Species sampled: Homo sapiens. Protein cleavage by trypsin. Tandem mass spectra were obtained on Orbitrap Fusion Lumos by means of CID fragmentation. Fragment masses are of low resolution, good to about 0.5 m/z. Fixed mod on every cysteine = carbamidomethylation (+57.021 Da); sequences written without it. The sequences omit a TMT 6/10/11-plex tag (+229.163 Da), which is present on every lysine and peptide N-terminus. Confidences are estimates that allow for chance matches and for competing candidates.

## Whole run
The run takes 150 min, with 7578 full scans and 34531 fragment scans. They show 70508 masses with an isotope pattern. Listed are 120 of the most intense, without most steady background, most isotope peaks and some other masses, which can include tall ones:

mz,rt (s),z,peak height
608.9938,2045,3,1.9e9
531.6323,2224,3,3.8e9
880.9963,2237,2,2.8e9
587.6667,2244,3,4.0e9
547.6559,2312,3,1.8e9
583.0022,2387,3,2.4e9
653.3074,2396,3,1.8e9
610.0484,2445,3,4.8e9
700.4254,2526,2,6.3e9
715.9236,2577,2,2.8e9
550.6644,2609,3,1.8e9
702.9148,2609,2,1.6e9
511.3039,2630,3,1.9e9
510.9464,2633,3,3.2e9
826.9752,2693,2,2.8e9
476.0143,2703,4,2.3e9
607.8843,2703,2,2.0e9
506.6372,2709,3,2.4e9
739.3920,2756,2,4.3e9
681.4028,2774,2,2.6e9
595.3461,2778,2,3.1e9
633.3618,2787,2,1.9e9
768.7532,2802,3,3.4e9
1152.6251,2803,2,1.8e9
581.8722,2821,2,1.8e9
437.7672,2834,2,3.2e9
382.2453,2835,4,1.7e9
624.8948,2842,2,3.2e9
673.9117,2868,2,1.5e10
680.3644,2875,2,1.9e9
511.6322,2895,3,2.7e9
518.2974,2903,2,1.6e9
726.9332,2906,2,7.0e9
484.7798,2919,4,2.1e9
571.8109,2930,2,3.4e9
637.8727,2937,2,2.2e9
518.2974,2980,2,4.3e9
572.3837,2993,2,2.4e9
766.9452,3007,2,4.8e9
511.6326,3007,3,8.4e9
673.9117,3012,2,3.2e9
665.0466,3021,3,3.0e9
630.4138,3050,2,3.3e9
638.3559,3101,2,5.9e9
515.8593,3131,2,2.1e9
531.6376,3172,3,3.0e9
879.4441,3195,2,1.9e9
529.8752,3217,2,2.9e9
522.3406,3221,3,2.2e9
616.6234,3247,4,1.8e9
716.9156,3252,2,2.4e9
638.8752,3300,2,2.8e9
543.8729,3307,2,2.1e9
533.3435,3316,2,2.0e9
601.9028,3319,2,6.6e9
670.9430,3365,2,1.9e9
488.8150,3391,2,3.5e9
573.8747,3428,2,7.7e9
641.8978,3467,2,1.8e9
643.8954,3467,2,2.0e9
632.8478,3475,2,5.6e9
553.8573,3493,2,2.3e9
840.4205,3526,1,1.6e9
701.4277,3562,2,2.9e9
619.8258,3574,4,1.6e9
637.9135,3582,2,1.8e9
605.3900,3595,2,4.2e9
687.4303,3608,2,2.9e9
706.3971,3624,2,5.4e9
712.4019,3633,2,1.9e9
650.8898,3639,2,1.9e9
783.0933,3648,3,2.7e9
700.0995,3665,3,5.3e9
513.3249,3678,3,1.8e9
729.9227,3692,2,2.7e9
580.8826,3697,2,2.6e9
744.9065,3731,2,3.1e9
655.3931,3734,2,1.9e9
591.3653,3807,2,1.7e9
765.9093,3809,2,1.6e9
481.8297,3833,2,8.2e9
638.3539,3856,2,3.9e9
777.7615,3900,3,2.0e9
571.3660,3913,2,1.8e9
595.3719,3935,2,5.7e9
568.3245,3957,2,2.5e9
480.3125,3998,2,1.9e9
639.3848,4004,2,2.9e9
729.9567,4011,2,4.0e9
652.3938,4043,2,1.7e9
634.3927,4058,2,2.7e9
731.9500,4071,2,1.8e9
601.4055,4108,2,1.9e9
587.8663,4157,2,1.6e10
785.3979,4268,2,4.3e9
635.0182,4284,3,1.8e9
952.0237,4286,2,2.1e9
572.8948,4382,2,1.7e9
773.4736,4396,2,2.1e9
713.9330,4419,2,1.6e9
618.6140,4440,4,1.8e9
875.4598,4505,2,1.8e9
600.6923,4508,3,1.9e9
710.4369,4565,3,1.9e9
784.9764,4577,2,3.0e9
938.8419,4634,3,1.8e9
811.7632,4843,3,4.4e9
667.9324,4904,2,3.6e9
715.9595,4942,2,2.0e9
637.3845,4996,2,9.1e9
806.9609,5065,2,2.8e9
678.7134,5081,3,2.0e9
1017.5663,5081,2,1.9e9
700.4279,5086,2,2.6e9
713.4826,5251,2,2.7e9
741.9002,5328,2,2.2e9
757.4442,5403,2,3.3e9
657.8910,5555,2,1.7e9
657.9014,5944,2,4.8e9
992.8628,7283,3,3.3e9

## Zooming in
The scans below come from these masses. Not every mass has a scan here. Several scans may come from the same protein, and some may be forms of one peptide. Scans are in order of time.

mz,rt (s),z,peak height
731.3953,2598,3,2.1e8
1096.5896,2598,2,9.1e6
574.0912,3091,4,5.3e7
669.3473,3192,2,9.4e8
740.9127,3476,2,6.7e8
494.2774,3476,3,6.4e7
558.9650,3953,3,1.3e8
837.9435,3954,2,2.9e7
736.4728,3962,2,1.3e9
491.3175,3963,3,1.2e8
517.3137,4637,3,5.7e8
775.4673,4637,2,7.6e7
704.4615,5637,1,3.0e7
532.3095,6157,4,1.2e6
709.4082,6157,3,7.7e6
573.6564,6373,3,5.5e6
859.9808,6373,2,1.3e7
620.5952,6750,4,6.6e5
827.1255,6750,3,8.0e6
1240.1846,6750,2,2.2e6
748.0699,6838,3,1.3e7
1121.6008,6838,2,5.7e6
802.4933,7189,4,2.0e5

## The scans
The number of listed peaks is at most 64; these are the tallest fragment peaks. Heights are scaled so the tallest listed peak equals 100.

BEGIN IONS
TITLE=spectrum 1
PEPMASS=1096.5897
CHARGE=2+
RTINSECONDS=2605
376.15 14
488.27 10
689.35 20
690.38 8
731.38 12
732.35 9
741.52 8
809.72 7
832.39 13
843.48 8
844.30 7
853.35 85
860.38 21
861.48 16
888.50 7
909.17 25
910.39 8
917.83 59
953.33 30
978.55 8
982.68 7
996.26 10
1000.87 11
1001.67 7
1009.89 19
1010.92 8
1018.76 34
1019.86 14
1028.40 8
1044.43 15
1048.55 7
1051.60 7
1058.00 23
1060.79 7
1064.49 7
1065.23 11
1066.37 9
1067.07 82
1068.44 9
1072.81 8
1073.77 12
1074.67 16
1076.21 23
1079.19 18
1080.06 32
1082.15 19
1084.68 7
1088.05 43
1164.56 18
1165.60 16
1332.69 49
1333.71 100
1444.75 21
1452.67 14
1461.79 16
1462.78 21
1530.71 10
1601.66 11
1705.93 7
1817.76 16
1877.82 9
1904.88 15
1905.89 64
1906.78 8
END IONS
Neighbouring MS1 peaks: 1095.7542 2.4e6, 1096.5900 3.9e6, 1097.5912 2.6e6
Identified fragments: {"741.52": "y7", "996.26": "y10 +SPA", "1164.56": "y12 +PA", "1332.69": "y14 +PA", "1461.79": "y15 +E", "809.72": "y16++ +R", "853.35": "y17++ +S", "917.83": "y18++ +E", "488.27": "b2 +EE", "731.38": "b4 +SR", "860.38": "b5 +E", "1028.40": "b7 +PA", "888.50": "b16++", "1904.88": "b17 +E", "978.55": "y10-H2O", "1444.75": "y15-NH3", "843.48": "b5-NH3", "1530.71": "b13-H2O", "1601.66": "b14-H2O", "832.39": "a5", "1165.60": "y12 isotope"}
Candidates:
#1 EESREPAPASPAPAGVEIR, 0.99
Source protein: Isoform LCRMP-4 of Dihydropyrimidinase-related protein 3 (DPYSL3, Q14195-2)

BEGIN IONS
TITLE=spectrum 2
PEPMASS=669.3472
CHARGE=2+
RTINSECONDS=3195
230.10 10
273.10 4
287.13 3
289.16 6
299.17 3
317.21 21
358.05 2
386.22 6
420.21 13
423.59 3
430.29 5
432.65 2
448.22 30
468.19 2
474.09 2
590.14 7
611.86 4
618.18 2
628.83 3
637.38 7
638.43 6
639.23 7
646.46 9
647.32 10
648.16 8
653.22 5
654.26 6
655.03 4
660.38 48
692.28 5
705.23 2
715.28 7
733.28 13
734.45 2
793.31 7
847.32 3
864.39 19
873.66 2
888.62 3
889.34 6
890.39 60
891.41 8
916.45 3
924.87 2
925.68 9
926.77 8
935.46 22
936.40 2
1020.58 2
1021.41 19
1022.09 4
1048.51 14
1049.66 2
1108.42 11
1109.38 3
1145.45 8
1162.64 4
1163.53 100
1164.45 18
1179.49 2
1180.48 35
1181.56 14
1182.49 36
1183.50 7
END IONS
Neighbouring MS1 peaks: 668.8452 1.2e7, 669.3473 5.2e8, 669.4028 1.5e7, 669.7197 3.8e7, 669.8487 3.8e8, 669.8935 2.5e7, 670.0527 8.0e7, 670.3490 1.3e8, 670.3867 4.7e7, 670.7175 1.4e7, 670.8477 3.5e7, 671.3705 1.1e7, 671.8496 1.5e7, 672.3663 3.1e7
Identified fragments: {"692.28": "y6", "793.31": "y7 +T", "890.39": "y8 +P", "1021.41": "y9 +M", "317.21": "b1 +S", "448.22": "b2 +M", "646.46": "b4 +PT", "733.28": "b5 +S", "864.39": "b6 +M", "935.46": "b7 +A", "1048.51": "b8 +L", "1163.53": "b9 +D", "273.10": "y2-NH3", "386.22": "y3-NH3", "430.29": "b2-H2O", "715.28": "b5-H2O", "1145.45": "b9-H2O", "289.16": "a1", "420.21": "a2", "1020.58": "a8", "660.38": "parent-H2O++", "734.45": "b5 isotope", "891.41": "y8 isotope", "936.40": "b7 isotope", "1049.66": "b8 isotope", "1164.45": "b9 isotope"}
Candidates:
#1 SMPTSMALDR, 0.99
Source protein: Phosphoglucomutase-like protein 5 (PGM5, Q15124)

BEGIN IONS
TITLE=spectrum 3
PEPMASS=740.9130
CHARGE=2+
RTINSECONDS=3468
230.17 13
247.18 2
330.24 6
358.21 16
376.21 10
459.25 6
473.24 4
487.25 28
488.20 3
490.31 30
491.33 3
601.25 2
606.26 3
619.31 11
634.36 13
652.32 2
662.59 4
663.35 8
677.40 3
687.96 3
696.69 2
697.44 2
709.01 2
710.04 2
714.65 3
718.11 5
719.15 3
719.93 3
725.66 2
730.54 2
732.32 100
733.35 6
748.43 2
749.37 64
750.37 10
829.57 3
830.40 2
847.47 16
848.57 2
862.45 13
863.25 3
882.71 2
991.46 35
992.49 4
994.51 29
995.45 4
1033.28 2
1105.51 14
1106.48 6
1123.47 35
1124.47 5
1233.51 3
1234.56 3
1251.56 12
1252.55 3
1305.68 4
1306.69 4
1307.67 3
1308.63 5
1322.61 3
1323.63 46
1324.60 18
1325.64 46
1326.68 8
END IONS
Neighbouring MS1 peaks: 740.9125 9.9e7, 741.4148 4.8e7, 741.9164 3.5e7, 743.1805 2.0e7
Identified fragments: {"376.21": "y1 +K", "490.31": "y2 +N", "619.31": "y3 +E", "847.47": "y5 +DL", "994.51": "y6 +F", "1123.47": "y7 +E", "358.21": "b1 +Q", "487.25": "b2 +E", "634.36": "b3 +F", "749.37": "b4 +D", "862.45": "b5 +L", "991.46": "b6 +E", "1105.51": "b7 +N", "473.24": "y2-NH3", "601.25": "y3-H2O", "829.57": "y5-H2O", "330.24": "a1", "459.25": "a2", "606.26": "a3", "488.20": "b2 isotope", "491.33": "y2 isotope", "750.37": "b4 isotope", "848.57": "y5 isotope", "863.25": "b5 isotope", "992.49": "b6 isotope", "995.45": "y6 isotope", "1124.47": "y7 isotope"}
Candidates:
#1 QEFDLENK, 0.99
Source protein: Phosphoglucomutase-like protein 5 (PGM5, Q15124)

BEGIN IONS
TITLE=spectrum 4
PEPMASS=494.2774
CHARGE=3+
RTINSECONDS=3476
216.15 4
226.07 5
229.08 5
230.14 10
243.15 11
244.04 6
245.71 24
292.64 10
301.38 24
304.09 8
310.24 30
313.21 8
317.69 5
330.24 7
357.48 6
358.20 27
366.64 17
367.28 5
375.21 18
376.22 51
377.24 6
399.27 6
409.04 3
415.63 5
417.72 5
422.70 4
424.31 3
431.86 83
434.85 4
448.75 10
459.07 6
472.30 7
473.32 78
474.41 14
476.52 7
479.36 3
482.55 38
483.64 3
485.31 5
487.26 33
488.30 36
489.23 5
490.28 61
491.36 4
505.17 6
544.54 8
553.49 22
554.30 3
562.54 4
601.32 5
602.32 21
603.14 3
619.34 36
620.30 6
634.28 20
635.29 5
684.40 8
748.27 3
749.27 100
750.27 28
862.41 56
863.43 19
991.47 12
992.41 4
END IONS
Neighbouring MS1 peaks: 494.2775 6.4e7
Same neutral mass as scan 3, in a different charge state and at about the same time. The peaks in common include scan 3's b2, b3, b4, b5, b6, y1, y2 and y3.
Identified fragments: {"376.22": "y1 +K", "490.28": "y2 +N", "245.71": "y2++", "619.34": "y3 +E", "310.24": "y3++", "424.31": "y5++ +DL", "487.26": "b2 +QE", "634.28": "b3 +F", "749.27": "b4 +D", "375.21": "b4++", "862.41": "b5 +L", "431.86": "b5++", "991.47": "b6 +E", "472.30": "y2-H2O", "601.32": "y3-H2O", "602.32": "y3-NH3", "422.70": "b5-H2O++", "330.24": "a1", "366.64": "y4++ or b4-H2O++", "553.49": "b7++ or y7-H2O++", "488.30": "parent-H2O+++", "377.24": "y1 isotope", "491.36": "y2 isotope", "603.14": "y3-NH3 isotope", "620.30": "y3 isotope", "635.29": "b3 isotope", "750.27": "b4 isotope", "863.43": "b5 isotope", "992.41": "b6 isotope"}
Candidates:
#1 QEFDLENK, 0.99
Source protein: Phosphoglucomutase-like protein 5 (PGM5, Q15124)

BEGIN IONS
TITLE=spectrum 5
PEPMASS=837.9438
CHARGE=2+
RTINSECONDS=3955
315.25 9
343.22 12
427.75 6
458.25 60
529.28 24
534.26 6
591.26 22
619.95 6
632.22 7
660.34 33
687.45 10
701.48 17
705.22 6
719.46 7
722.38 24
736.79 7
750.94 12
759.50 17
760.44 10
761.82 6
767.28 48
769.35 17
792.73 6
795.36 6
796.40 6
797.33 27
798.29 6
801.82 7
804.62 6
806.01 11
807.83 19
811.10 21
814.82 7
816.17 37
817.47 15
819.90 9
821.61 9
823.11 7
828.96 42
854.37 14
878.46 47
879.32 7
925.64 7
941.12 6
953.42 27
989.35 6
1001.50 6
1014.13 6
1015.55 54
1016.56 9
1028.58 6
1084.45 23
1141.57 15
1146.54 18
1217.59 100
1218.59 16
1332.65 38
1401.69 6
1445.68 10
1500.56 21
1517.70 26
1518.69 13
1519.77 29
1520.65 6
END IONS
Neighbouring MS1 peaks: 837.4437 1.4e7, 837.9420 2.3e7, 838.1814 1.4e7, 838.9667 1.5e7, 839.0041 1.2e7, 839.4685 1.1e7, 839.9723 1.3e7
Identified fragments: {"534.26": "y4", "591.26": "y5 +G", "722.38": "y6 +M", "821.61": "y7 +V", "878.46": "y8 +G", "1015.55": "y9 +H", "1146.54": "y10 +M", "1217.59": "y11 +A", "1332.65": "y12 +D", "343.22": "b1 +I", "458.25": "b2 +D", "529.28": "b3 +A", "660.34": "b4 +M", "797.33": "b5 +H", "854.37": "b6 +G", "427.75": "b6++", "953.42": "b7 +V", "1084.45": "b8 +M", "1141.57": "b9 +G", "619.95": "b10++ +P", "1401.69": "b11 +Y", "701.48": "b11++", "750.94": "b12++ +V", "705.22": "y6-NH3", "315.25": "a1", "632.22": "a4", "769.35": "a5", "828.96": "parent-H2O++", "798.29": "b5 isotope", "879.32": "y8 isotope", "1016.56": "y9 isotope", "1218.59": "y11 isotope"}
Candidates:
#1 IDAMHGVMGPYVR, 0.99
Source protein: Phosphoglucomutase-like protein 5 (PGM5, Q15124)

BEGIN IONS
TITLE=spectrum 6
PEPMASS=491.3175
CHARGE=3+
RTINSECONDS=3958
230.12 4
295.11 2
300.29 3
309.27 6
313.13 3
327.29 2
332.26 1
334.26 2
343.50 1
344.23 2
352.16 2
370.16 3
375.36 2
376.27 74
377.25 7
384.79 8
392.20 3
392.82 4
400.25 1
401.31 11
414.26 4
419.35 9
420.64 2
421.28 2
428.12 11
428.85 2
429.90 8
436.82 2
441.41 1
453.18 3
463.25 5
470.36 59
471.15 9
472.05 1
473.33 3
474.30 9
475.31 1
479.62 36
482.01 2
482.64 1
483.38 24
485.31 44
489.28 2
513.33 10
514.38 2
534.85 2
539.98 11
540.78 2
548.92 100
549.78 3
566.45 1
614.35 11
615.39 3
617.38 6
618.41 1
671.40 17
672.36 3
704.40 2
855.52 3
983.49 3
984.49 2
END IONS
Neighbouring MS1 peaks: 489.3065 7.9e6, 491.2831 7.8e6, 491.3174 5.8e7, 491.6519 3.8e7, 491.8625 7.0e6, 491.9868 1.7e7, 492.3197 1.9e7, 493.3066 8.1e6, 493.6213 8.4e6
Identified fragments: {"376.27": "y1 +K", "617.38": "y3 +QL", "309.27": "y3++", "401.31": "y5++ +PS", "429.90": "y6++ +G", "513.33": "b3 +GLL", "614.35": "b4 +T", "671.40": "b5 +G", "384.79": "b6++ +P", "855.52": "b7 +S", "428.12": "b7++", "983.49": "b8 +Q", "548.92": "b9++ +L", "392.20": "y5-H2O++", "419.35": "b7-H2O++", "483.38": "b8-H2O++", "539.98": "b9-H2O++", "377.25": "y1 isotope", "514.38": "b3 isotope", "615.39": "b4 isotope", "618.41": "y3 isotope", "672.36": "b5 isotope", "984.49": "b8 isotope"}
Candidates:
#1 GLLTGPSQLK, 0.99
Source protein: Phosphoglucomutase-like protein 5 (PGM5, Q15124)

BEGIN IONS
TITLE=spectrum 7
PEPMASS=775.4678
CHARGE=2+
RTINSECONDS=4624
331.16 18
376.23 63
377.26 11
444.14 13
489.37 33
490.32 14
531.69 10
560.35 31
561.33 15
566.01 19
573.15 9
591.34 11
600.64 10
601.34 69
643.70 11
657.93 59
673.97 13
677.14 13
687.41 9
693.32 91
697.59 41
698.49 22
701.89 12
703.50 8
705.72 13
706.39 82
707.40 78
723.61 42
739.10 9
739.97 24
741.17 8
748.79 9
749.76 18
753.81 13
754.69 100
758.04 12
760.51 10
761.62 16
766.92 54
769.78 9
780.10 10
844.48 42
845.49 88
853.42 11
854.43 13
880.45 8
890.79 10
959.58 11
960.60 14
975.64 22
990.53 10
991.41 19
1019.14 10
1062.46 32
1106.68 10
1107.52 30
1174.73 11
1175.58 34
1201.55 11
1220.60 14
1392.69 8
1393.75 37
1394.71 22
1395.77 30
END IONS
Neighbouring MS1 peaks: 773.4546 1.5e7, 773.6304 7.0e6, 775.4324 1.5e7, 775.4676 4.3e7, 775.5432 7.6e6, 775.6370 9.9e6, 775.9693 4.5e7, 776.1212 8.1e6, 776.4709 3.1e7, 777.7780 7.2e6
Identified fragments: {"376.23": "y1 +K", "489.37": "y2 +I", "560.35": "y3 +A", "697.59": "y4 +H", "844.48": "y5 +F", "959.58": "y6 +D", "1106.68": "y7 +F", "331.16": "b1 +T", "444.14": "b2 +I", "591.34": "b3 +F", "706.39": "b4 +D", "853.42": "b5 +F", "990.53": "b6 +H", "1174.73": "b8 +AI", "766.92": "parent-H2O++", "377.26": "y1 isotope", "490.32": "y2 isotope", "561.33": "y3 isotope", "698.49": "y4 isotope"}
Candidates:
#1 TIFDFHAIK, 0.99
Source protein: Phosphoglucomutase-like protein 5 (PGM5, Q15124)

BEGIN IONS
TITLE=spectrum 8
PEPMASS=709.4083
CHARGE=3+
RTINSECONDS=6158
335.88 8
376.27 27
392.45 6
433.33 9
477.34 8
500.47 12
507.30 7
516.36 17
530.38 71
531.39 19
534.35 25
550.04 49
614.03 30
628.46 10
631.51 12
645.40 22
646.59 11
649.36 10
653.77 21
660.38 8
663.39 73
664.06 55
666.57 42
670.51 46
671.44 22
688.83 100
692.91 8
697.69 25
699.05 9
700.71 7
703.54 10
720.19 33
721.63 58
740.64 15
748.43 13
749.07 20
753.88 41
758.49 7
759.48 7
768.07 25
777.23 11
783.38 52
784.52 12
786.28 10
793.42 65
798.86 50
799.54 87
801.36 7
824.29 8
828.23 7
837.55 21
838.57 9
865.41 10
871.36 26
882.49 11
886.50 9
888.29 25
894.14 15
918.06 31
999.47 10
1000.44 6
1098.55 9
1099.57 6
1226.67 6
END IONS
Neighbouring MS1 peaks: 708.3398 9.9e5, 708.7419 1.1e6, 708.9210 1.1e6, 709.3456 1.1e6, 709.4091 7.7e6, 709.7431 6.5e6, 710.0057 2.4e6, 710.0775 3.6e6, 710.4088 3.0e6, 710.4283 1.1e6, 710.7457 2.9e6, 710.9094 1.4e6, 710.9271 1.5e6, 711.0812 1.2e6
Identified fragments: {"376.27": "y1 +K", "433.33": "y2 +G", "530.38": "y3 +P", "631.51": "y4 +T", "801.36": "y6 +LG", "824.29": "y14++", "886.50": "b6", "999.47": "b7 +L", "1098.55": "b8 +V", "550.04": "b8++", "1226.67": "b9 +Q", "614.03": "b9++", "663.39": "b10++ +V", "720.19": "b11++ +L", "748.43": "b12++ +G", "798.86": "b13++ +T", "882.49": "y7-H2O", "703.54": "parent-H2O+++", "531.39": "y3 isotope", "1000.44": "b7 isotope", "1099.57": "b8 isotope"}
Candidates:
#1 YSSFGDLVQVLGTPGK, 0.99
Source protein: NHL repeat-containing protein 3 (NHLRC3, Q5JS37)

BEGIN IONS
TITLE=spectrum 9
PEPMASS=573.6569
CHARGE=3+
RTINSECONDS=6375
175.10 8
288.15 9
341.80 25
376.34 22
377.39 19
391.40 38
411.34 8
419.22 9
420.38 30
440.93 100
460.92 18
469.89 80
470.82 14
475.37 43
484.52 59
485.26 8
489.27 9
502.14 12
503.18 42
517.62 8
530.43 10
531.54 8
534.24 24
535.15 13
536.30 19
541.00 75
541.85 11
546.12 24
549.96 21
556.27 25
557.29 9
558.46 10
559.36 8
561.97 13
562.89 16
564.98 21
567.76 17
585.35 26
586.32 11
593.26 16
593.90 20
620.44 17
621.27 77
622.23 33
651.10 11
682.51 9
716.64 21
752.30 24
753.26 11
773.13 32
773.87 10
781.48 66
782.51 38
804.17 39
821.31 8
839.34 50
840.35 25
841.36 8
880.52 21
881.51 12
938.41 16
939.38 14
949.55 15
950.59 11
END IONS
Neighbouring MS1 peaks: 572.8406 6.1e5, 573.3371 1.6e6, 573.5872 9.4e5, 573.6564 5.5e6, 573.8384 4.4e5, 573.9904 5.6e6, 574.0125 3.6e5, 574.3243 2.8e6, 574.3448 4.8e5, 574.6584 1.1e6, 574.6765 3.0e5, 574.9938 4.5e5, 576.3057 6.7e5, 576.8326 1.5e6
Identified fragments: {"175.10": "y1 +R", "288.15": "y2 +L", "419.22": "y3 +M", "534.24": "y4 +D", "621.27": "y5 +S", "752.30": "y6 +M", "839.34": "y7 +S", "420.38": "y7++", "938.41": "y8 +V", "469.89": "y8++", "585.35": "b3 +LLE", "682.51": "b4 +P", "781.48": "b5 +V", "391.40": "b5++", "880.52": "b6 +V", "440.93": "b6++", "484.52": "b7++ +S", "549.96": "b8++ +M", "593.26": "b9++ +S", "651.10": "b10++ +D", "716.64": "b11++ +M", "773.13": "b12++ +L", "411.34": "y7-H2O++", "949.55": "b7-H2O", "475.37": "b7-H2O++", "541.00": "b8-H2O++", "586.32": "b3 isotope", "622.23": "y5 isotope", "753.26": "y6 isotope", "782.51": "b5 isotope", "840.35": "y7 isotope", "881.51": "b6 isotope", "950.59": "b7-H2O isotope"}
Candidates:
#1 LLEPVVSMSDMLR, 0.99
Source protein: Vacuolar protein sorting-associated protein 4B (VPS4B, O75351)

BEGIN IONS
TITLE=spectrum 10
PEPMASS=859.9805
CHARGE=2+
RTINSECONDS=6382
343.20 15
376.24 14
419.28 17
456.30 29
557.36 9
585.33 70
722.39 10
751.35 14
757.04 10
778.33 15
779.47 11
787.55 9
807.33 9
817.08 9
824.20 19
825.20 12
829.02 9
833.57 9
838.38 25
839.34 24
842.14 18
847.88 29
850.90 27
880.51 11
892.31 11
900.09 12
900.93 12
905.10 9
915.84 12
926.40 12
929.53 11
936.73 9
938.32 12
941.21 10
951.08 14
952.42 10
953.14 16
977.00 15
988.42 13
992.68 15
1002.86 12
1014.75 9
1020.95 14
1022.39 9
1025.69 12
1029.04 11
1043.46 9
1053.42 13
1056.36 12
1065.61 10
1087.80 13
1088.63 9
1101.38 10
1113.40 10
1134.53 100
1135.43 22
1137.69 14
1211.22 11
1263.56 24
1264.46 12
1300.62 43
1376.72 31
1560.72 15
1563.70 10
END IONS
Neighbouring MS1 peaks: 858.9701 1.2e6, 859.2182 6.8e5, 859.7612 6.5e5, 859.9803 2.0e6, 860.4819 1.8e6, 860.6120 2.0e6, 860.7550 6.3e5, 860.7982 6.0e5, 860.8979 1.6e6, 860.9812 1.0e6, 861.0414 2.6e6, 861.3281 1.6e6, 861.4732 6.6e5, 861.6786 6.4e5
The same neutral mass as scan 9, in a different charge state and at about the same time. The peaks in common include that scan's b3, b6, y3, y7 and y8.
Identified fragments: {"419.28": "y3 +MLR", "839.34": "y7", "938.32": "y8 +V", "1134.53": "y10 +PV", "1263.56": "y11 +E", "1376.72": "y12 +L", "343.20": "b1 +L", "456.30": "b2 +L", "585.33": "b3 +E", "880.51": "b6 +PVV", "1300.62": "b10", "557.36": "a3", "850.90": "parent-H2O++", "1135.43": "y10 isotope", "1264.46": "y11 isotope"}
Candidates:
#1 LLEPVVSMSDMLR, 0.99
Source protein: Vacuolar protein sorting-associated protein 4B (VPS4B, O75351)

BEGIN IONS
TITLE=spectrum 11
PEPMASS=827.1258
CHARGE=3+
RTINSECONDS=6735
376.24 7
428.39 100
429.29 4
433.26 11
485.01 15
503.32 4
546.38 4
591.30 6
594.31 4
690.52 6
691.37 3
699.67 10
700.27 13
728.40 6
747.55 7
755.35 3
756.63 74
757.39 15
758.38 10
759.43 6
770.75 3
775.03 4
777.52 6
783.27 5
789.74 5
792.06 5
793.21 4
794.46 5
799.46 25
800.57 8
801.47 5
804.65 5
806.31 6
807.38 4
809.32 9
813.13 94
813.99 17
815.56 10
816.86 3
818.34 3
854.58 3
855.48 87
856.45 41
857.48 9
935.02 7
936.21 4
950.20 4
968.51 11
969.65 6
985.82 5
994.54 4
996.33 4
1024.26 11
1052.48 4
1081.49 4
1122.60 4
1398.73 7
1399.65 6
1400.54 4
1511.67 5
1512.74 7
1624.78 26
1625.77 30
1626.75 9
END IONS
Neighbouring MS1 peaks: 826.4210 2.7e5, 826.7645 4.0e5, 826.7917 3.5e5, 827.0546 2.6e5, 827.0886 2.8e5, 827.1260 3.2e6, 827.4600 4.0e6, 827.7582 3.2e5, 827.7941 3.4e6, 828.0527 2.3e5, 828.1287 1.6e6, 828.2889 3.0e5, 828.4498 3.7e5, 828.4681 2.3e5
Identified fragments: {"376.24": "y1 +K", "433.26": "y2 +G", "546.38": "y3 +I", "758.38": "y5 +PD", "855.48": "y6 +P", "428.39": "y6++", "968.51": "y7 +L", "485.01": "y7++", "794.46": "y12++", "690.52": "b4", "777.52": "b5 +S", "1122.60": "b8 +DN[Deamidated]D", "1398.73": "b10 +FE", "700.27": "b10++", "1511.67": "b11 +I", "756.63": "b11++", "1624.78": "b12 +L", "813.13": "b12++", "1024.26": "b16++", "1052.48": "b17++ +G", "856.45": "y6 isotope", "969.65": "y7 isotope", "1399.65": "b10 isotope", "1625.77": "b12 isotope"}
Candidates:
#1 ALYLSDN[Deamidated]DFEILPPDIGK, 0.95
Source protein: Ras suppressor protein 1 (RSU1, Q15404)

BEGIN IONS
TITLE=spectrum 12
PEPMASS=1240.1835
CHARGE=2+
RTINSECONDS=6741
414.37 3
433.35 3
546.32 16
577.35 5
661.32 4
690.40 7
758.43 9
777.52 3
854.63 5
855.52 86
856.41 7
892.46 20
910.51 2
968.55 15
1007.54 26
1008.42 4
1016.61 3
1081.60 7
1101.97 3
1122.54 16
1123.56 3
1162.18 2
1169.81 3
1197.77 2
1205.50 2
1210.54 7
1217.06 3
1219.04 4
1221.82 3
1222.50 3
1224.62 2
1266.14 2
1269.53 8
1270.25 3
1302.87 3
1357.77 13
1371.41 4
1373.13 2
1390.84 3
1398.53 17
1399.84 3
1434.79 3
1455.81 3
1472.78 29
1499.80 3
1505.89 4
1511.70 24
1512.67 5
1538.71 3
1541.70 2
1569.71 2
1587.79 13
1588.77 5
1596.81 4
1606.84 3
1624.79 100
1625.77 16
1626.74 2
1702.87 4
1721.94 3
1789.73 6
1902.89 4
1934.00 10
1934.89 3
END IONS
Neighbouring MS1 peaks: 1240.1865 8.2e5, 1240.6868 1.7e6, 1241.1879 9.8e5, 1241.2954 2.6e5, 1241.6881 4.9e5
The same neutral mass as scan 11, in a different charge state and at about the same time. Shared peaks include scan 11's b10, b11, b12, y2, y3, y5, y6 and y7.
Identified fragments: {"433.35": "y2 +GK", "546.32": "y3 +I", "661.32": "y4 +D", "758.43": "y5 +P", "855.52": "y6 +P", "968.55": "y7 +L", "1081.60": "y8 +I", "1210.54": "y9 +E", "1357.77": "y10 +F", "1472.78": "y11 +D", "1587.79": "y12 +N[Deamidated]", "1702.87": "y13 +D", "1789.73": "y14 +S", "1902.89": "y15 +L", "414.37": "b2 +AL", "577.35": "b3 +Y", "690.40": "b4 +L", "777.52": "b5 +S", "892.46": "b6 +D", "1007.54": "b7 +N[Deamidated]", "1122.54": "b8 +D", "1269.53": "b9 +F", "1398.53": "b10 +E", "1511.70": "b11 +I", "1624.79": "b12 +L", "1721.94": "b13 +P", "1934.00": "b15 +PD", "1455.81": "y11-NH3", "1569.71": "y12-H2O", "1606.84": "b12-H2O", "1596.81": "a12", "856.41": "y6 isotope", "1008.42": "b7 isotope", "1123.56": "b8 isotope", "1512.67": "b11 isotope", "1588.77": "y12 isotope", "1625.77": "b12 isotope", "1934.89": "b15 isotope"}
Candidates:
#1 ALYLSDN[Deamidated]DFEILPPDIGK, 0.99
Source protein: Ras suppressor protein 1 (RSU1, Q15404)

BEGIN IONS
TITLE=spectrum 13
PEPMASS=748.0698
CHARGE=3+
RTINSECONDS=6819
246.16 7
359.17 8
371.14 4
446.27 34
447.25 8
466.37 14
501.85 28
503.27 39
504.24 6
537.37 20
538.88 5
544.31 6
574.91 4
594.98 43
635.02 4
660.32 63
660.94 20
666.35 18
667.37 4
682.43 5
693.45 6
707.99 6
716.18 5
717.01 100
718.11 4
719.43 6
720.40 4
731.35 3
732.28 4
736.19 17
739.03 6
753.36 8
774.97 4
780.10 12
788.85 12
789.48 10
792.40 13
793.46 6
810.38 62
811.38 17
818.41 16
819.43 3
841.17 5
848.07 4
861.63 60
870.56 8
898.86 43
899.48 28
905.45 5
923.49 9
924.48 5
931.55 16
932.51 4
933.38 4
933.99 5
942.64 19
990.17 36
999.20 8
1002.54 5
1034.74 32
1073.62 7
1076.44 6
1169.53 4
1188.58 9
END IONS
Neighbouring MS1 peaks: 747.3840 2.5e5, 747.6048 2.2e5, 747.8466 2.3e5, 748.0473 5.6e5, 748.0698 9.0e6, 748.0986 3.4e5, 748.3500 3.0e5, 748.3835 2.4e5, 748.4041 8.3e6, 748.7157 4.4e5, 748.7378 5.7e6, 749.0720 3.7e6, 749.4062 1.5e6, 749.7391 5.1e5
Identified fragments: {"246.16": "y2 +AR", "359.17": "y3 +L", "446.27": "y4 +S", "503.27": "y5 +G", "666.35": "y6 +Y", "753.36": "y7 +S", "810.38": "y8 +G", "923.49": "y9 +L", "1169.53": "y11 +DM", "719.43": "b5", "818.41": "b6 +V", "931.55": "b7 +I", "466.37": "b7++", "1002.54": "b8 +A", "501.85": "b8++", "1073.62": "b9 +A", "537.37": "b9++", "1188.58": "b10 +D", "594.98": "b10++", "660.32": "b11++ +M", "717.01": "b12++ +L", "788.85": "b14++ +GS", "870.56": "b15++ +Y", "898.86": "b16++ +G", "942.64": "b17++ +S", "999.20": "b18++ +L", "1034.74": "b19++ +A", "792.40": "y8-H2O", "905.45": "y9-H2O", "707.99": "b12-H2O++", "780.10": "b14-H2O++", "861.63": "b15-H2O++", "990.17": "b18-H2O++", "447.25": "y4 isotope", "504.24": "y5 isotope", "667.37": "y6 isotope", "811.38": "y8 isotope", "819.43": "b6 isotope", "932.51": "b7 isotope"}
Candidates:
#1 FEGGVVIAADMLGSYGSLAR, 0.99
Source protein: Proteasome subunit beta type-4 (PSMB4, P28070)

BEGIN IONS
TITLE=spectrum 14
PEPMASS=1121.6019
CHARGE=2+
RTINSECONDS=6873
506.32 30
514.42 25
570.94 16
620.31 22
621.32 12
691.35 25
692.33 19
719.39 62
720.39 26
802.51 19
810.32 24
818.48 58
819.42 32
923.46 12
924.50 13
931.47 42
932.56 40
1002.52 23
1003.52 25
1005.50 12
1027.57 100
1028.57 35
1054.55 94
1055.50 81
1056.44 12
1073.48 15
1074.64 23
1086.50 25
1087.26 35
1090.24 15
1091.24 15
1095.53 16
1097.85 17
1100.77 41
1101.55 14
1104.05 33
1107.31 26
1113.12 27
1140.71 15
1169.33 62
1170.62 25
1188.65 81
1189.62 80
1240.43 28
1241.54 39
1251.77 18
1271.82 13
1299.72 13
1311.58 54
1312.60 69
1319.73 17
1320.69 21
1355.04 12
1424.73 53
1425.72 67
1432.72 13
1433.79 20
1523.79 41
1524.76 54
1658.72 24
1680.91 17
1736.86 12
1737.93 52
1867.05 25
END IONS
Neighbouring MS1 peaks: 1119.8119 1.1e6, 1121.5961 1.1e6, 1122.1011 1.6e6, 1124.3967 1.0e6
The same neutral mass as scan 13, at another charge. The peaks in common include scan 13's b5, b6, b7, b8, b9, b10, y8 and y9.
Identified fragments: {"810.32": "y8", "923.46": "y9 +L", "1054.55": "y10 +M", "1311.58": "y13 +AAD", "1424.73": "y14 +I", "1523.79": "y15 +V", "1736.86": "y18 +GGV", "506.32": "b2 +FE", "620.31": "b4 +GG", "719.39": "b5 +V", "818.48": "b6 +V", "931.47": "b7 +I", "1002.52": "b8 +A", "1073.48": "b9 +A", "1188.65": "b10 +D", "1319.73": "b11 +M", "1432.72": "b12 +L", "924.50": "y19-H2O++", "1170.62": "b10-H2O", "691.35": "a5", "621.32": "b4 isotope", "720.39": "b5 isotope", "819.42": "b6 isotope"}
Candidates:
#1 FEGGVVIAADMLGSYGSLAR, 0.99
Source protein: Proteasome subunit beta type-4 (PSMB4, P28070)

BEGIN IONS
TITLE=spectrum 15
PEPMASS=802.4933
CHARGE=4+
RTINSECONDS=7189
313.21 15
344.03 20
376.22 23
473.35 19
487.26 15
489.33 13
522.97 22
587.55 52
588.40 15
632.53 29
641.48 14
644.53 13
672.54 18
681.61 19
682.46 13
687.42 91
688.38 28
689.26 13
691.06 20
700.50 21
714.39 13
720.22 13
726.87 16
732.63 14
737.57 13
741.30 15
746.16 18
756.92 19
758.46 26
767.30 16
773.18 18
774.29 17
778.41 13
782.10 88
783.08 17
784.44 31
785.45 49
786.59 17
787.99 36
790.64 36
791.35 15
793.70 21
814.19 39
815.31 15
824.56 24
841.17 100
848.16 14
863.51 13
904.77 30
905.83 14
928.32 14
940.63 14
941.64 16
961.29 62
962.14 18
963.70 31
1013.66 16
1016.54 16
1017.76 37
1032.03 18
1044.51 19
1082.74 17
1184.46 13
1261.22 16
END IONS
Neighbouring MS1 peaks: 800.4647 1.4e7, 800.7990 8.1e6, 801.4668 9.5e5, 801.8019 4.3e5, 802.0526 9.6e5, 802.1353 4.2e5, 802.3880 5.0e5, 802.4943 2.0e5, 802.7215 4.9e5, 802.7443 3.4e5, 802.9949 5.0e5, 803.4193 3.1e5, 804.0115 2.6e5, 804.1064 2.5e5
Identified fragments: {"376.22": "y1 +K", "687.42": "y4 +PVD", "1044.51": "y5 +K", "522.97": "y5++", "587.55": "y6++ +E", "700.50": "y8++ +IL", "785.45": "y10++ +GL", "814.19": "y11++ +G", "963.70": "y14++ +VTV", "714.39": "y16+++ +TI", "824.56": "b6", "691.06": "b12++", "741.30": "b13++ +T", "791.35": "b14++ +V", "848.16": "b16++ +GG", "904.77": "b17++ +L", "961.29": "b18++ +I", "1017.76": "b19++ +L", "1261.22": "b21++ +EK", "473.35": "y2-H2O", "732.63": "b13-H2O++", "782.10": "b14-H2O++", "863.51": "y12++ or b7-H2O", "688.38": "y4 isotope"}
Candidates:
#1 APDVVIGADTIVTVGGLILEKPVDK, 0.99
Source protein: Probable bifunctional dTTP/UTP pyrophosphatase/methyltransferase protein (ASMTL, O95671)

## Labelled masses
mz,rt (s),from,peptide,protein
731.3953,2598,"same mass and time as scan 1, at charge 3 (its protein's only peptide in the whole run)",EESREPAPASPAPAGVEIR,DPYSL3 (rests on one peptide)
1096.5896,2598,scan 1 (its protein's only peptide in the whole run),EESREPAPASPAPAGVEIR,DPYSL3 (rests on one peptide)
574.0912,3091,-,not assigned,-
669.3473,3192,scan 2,SMPTSMALDR,PGM5
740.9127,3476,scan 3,QEFDLENK,PGM5
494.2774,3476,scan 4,QEFDLENK,PGM5
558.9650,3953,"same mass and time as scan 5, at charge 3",IDAMHGVMGPYVR,PGM5
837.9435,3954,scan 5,IDAMHGVMGPYVR,PGM5
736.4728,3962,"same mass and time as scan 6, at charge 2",GLLTGPSQLK,PGM5
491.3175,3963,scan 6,GLLTGPSQLK,PGM5
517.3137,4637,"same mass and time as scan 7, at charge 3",TIFDFHAIK,PGM5
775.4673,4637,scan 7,TIFDFHAIK,PGM5
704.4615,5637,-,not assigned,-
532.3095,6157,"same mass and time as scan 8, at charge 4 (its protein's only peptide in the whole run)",YSSFGDLVQVLGTPGK,NHLRC3 (rests on one peptide)
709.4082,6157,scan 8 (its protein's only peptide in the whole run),YSSFGDLVQVLGTPGK,NHLRC3 (rests on one peptide)
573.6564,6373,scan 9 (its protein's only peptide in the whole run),LLEPVVSMSDMLR,VPS4B (rests on one peptide)
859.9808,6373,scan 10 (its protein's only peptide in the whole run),LLEPVVSMSDMLR,VPS4B (rests on one peptide)
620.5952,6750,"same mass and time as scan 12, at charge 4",ALYLSDN[Deamidated]DFEILPPDIGK,RSU1
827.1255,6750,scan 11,ALYLSDN[Deamidated]DFEILPPDIGK,RSU1
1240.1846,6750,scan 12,ALYLSDN[Deamidated]DFEILPPDIGK,RSU1
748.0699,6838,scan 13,FEGGVVIAADMLGSYGSLAR,PSMB4
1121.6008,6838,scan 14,FEGGVVIAADMLGSYGSLAR,PSMB4
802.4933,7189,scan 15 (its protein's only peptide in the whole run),APDVVIGADTIVTVGGLILEKPVDK,ASMTL (rests on one peptide)

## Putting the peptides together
- Scans 2, 3, 4, 5, 6 and 7: 5 peptides of Phosphoglucomutase-like protein 5 (PGM5, Q15124). These scans cover residues 178-185, 206-224, 227-239 and 339-348 of its 567 residues.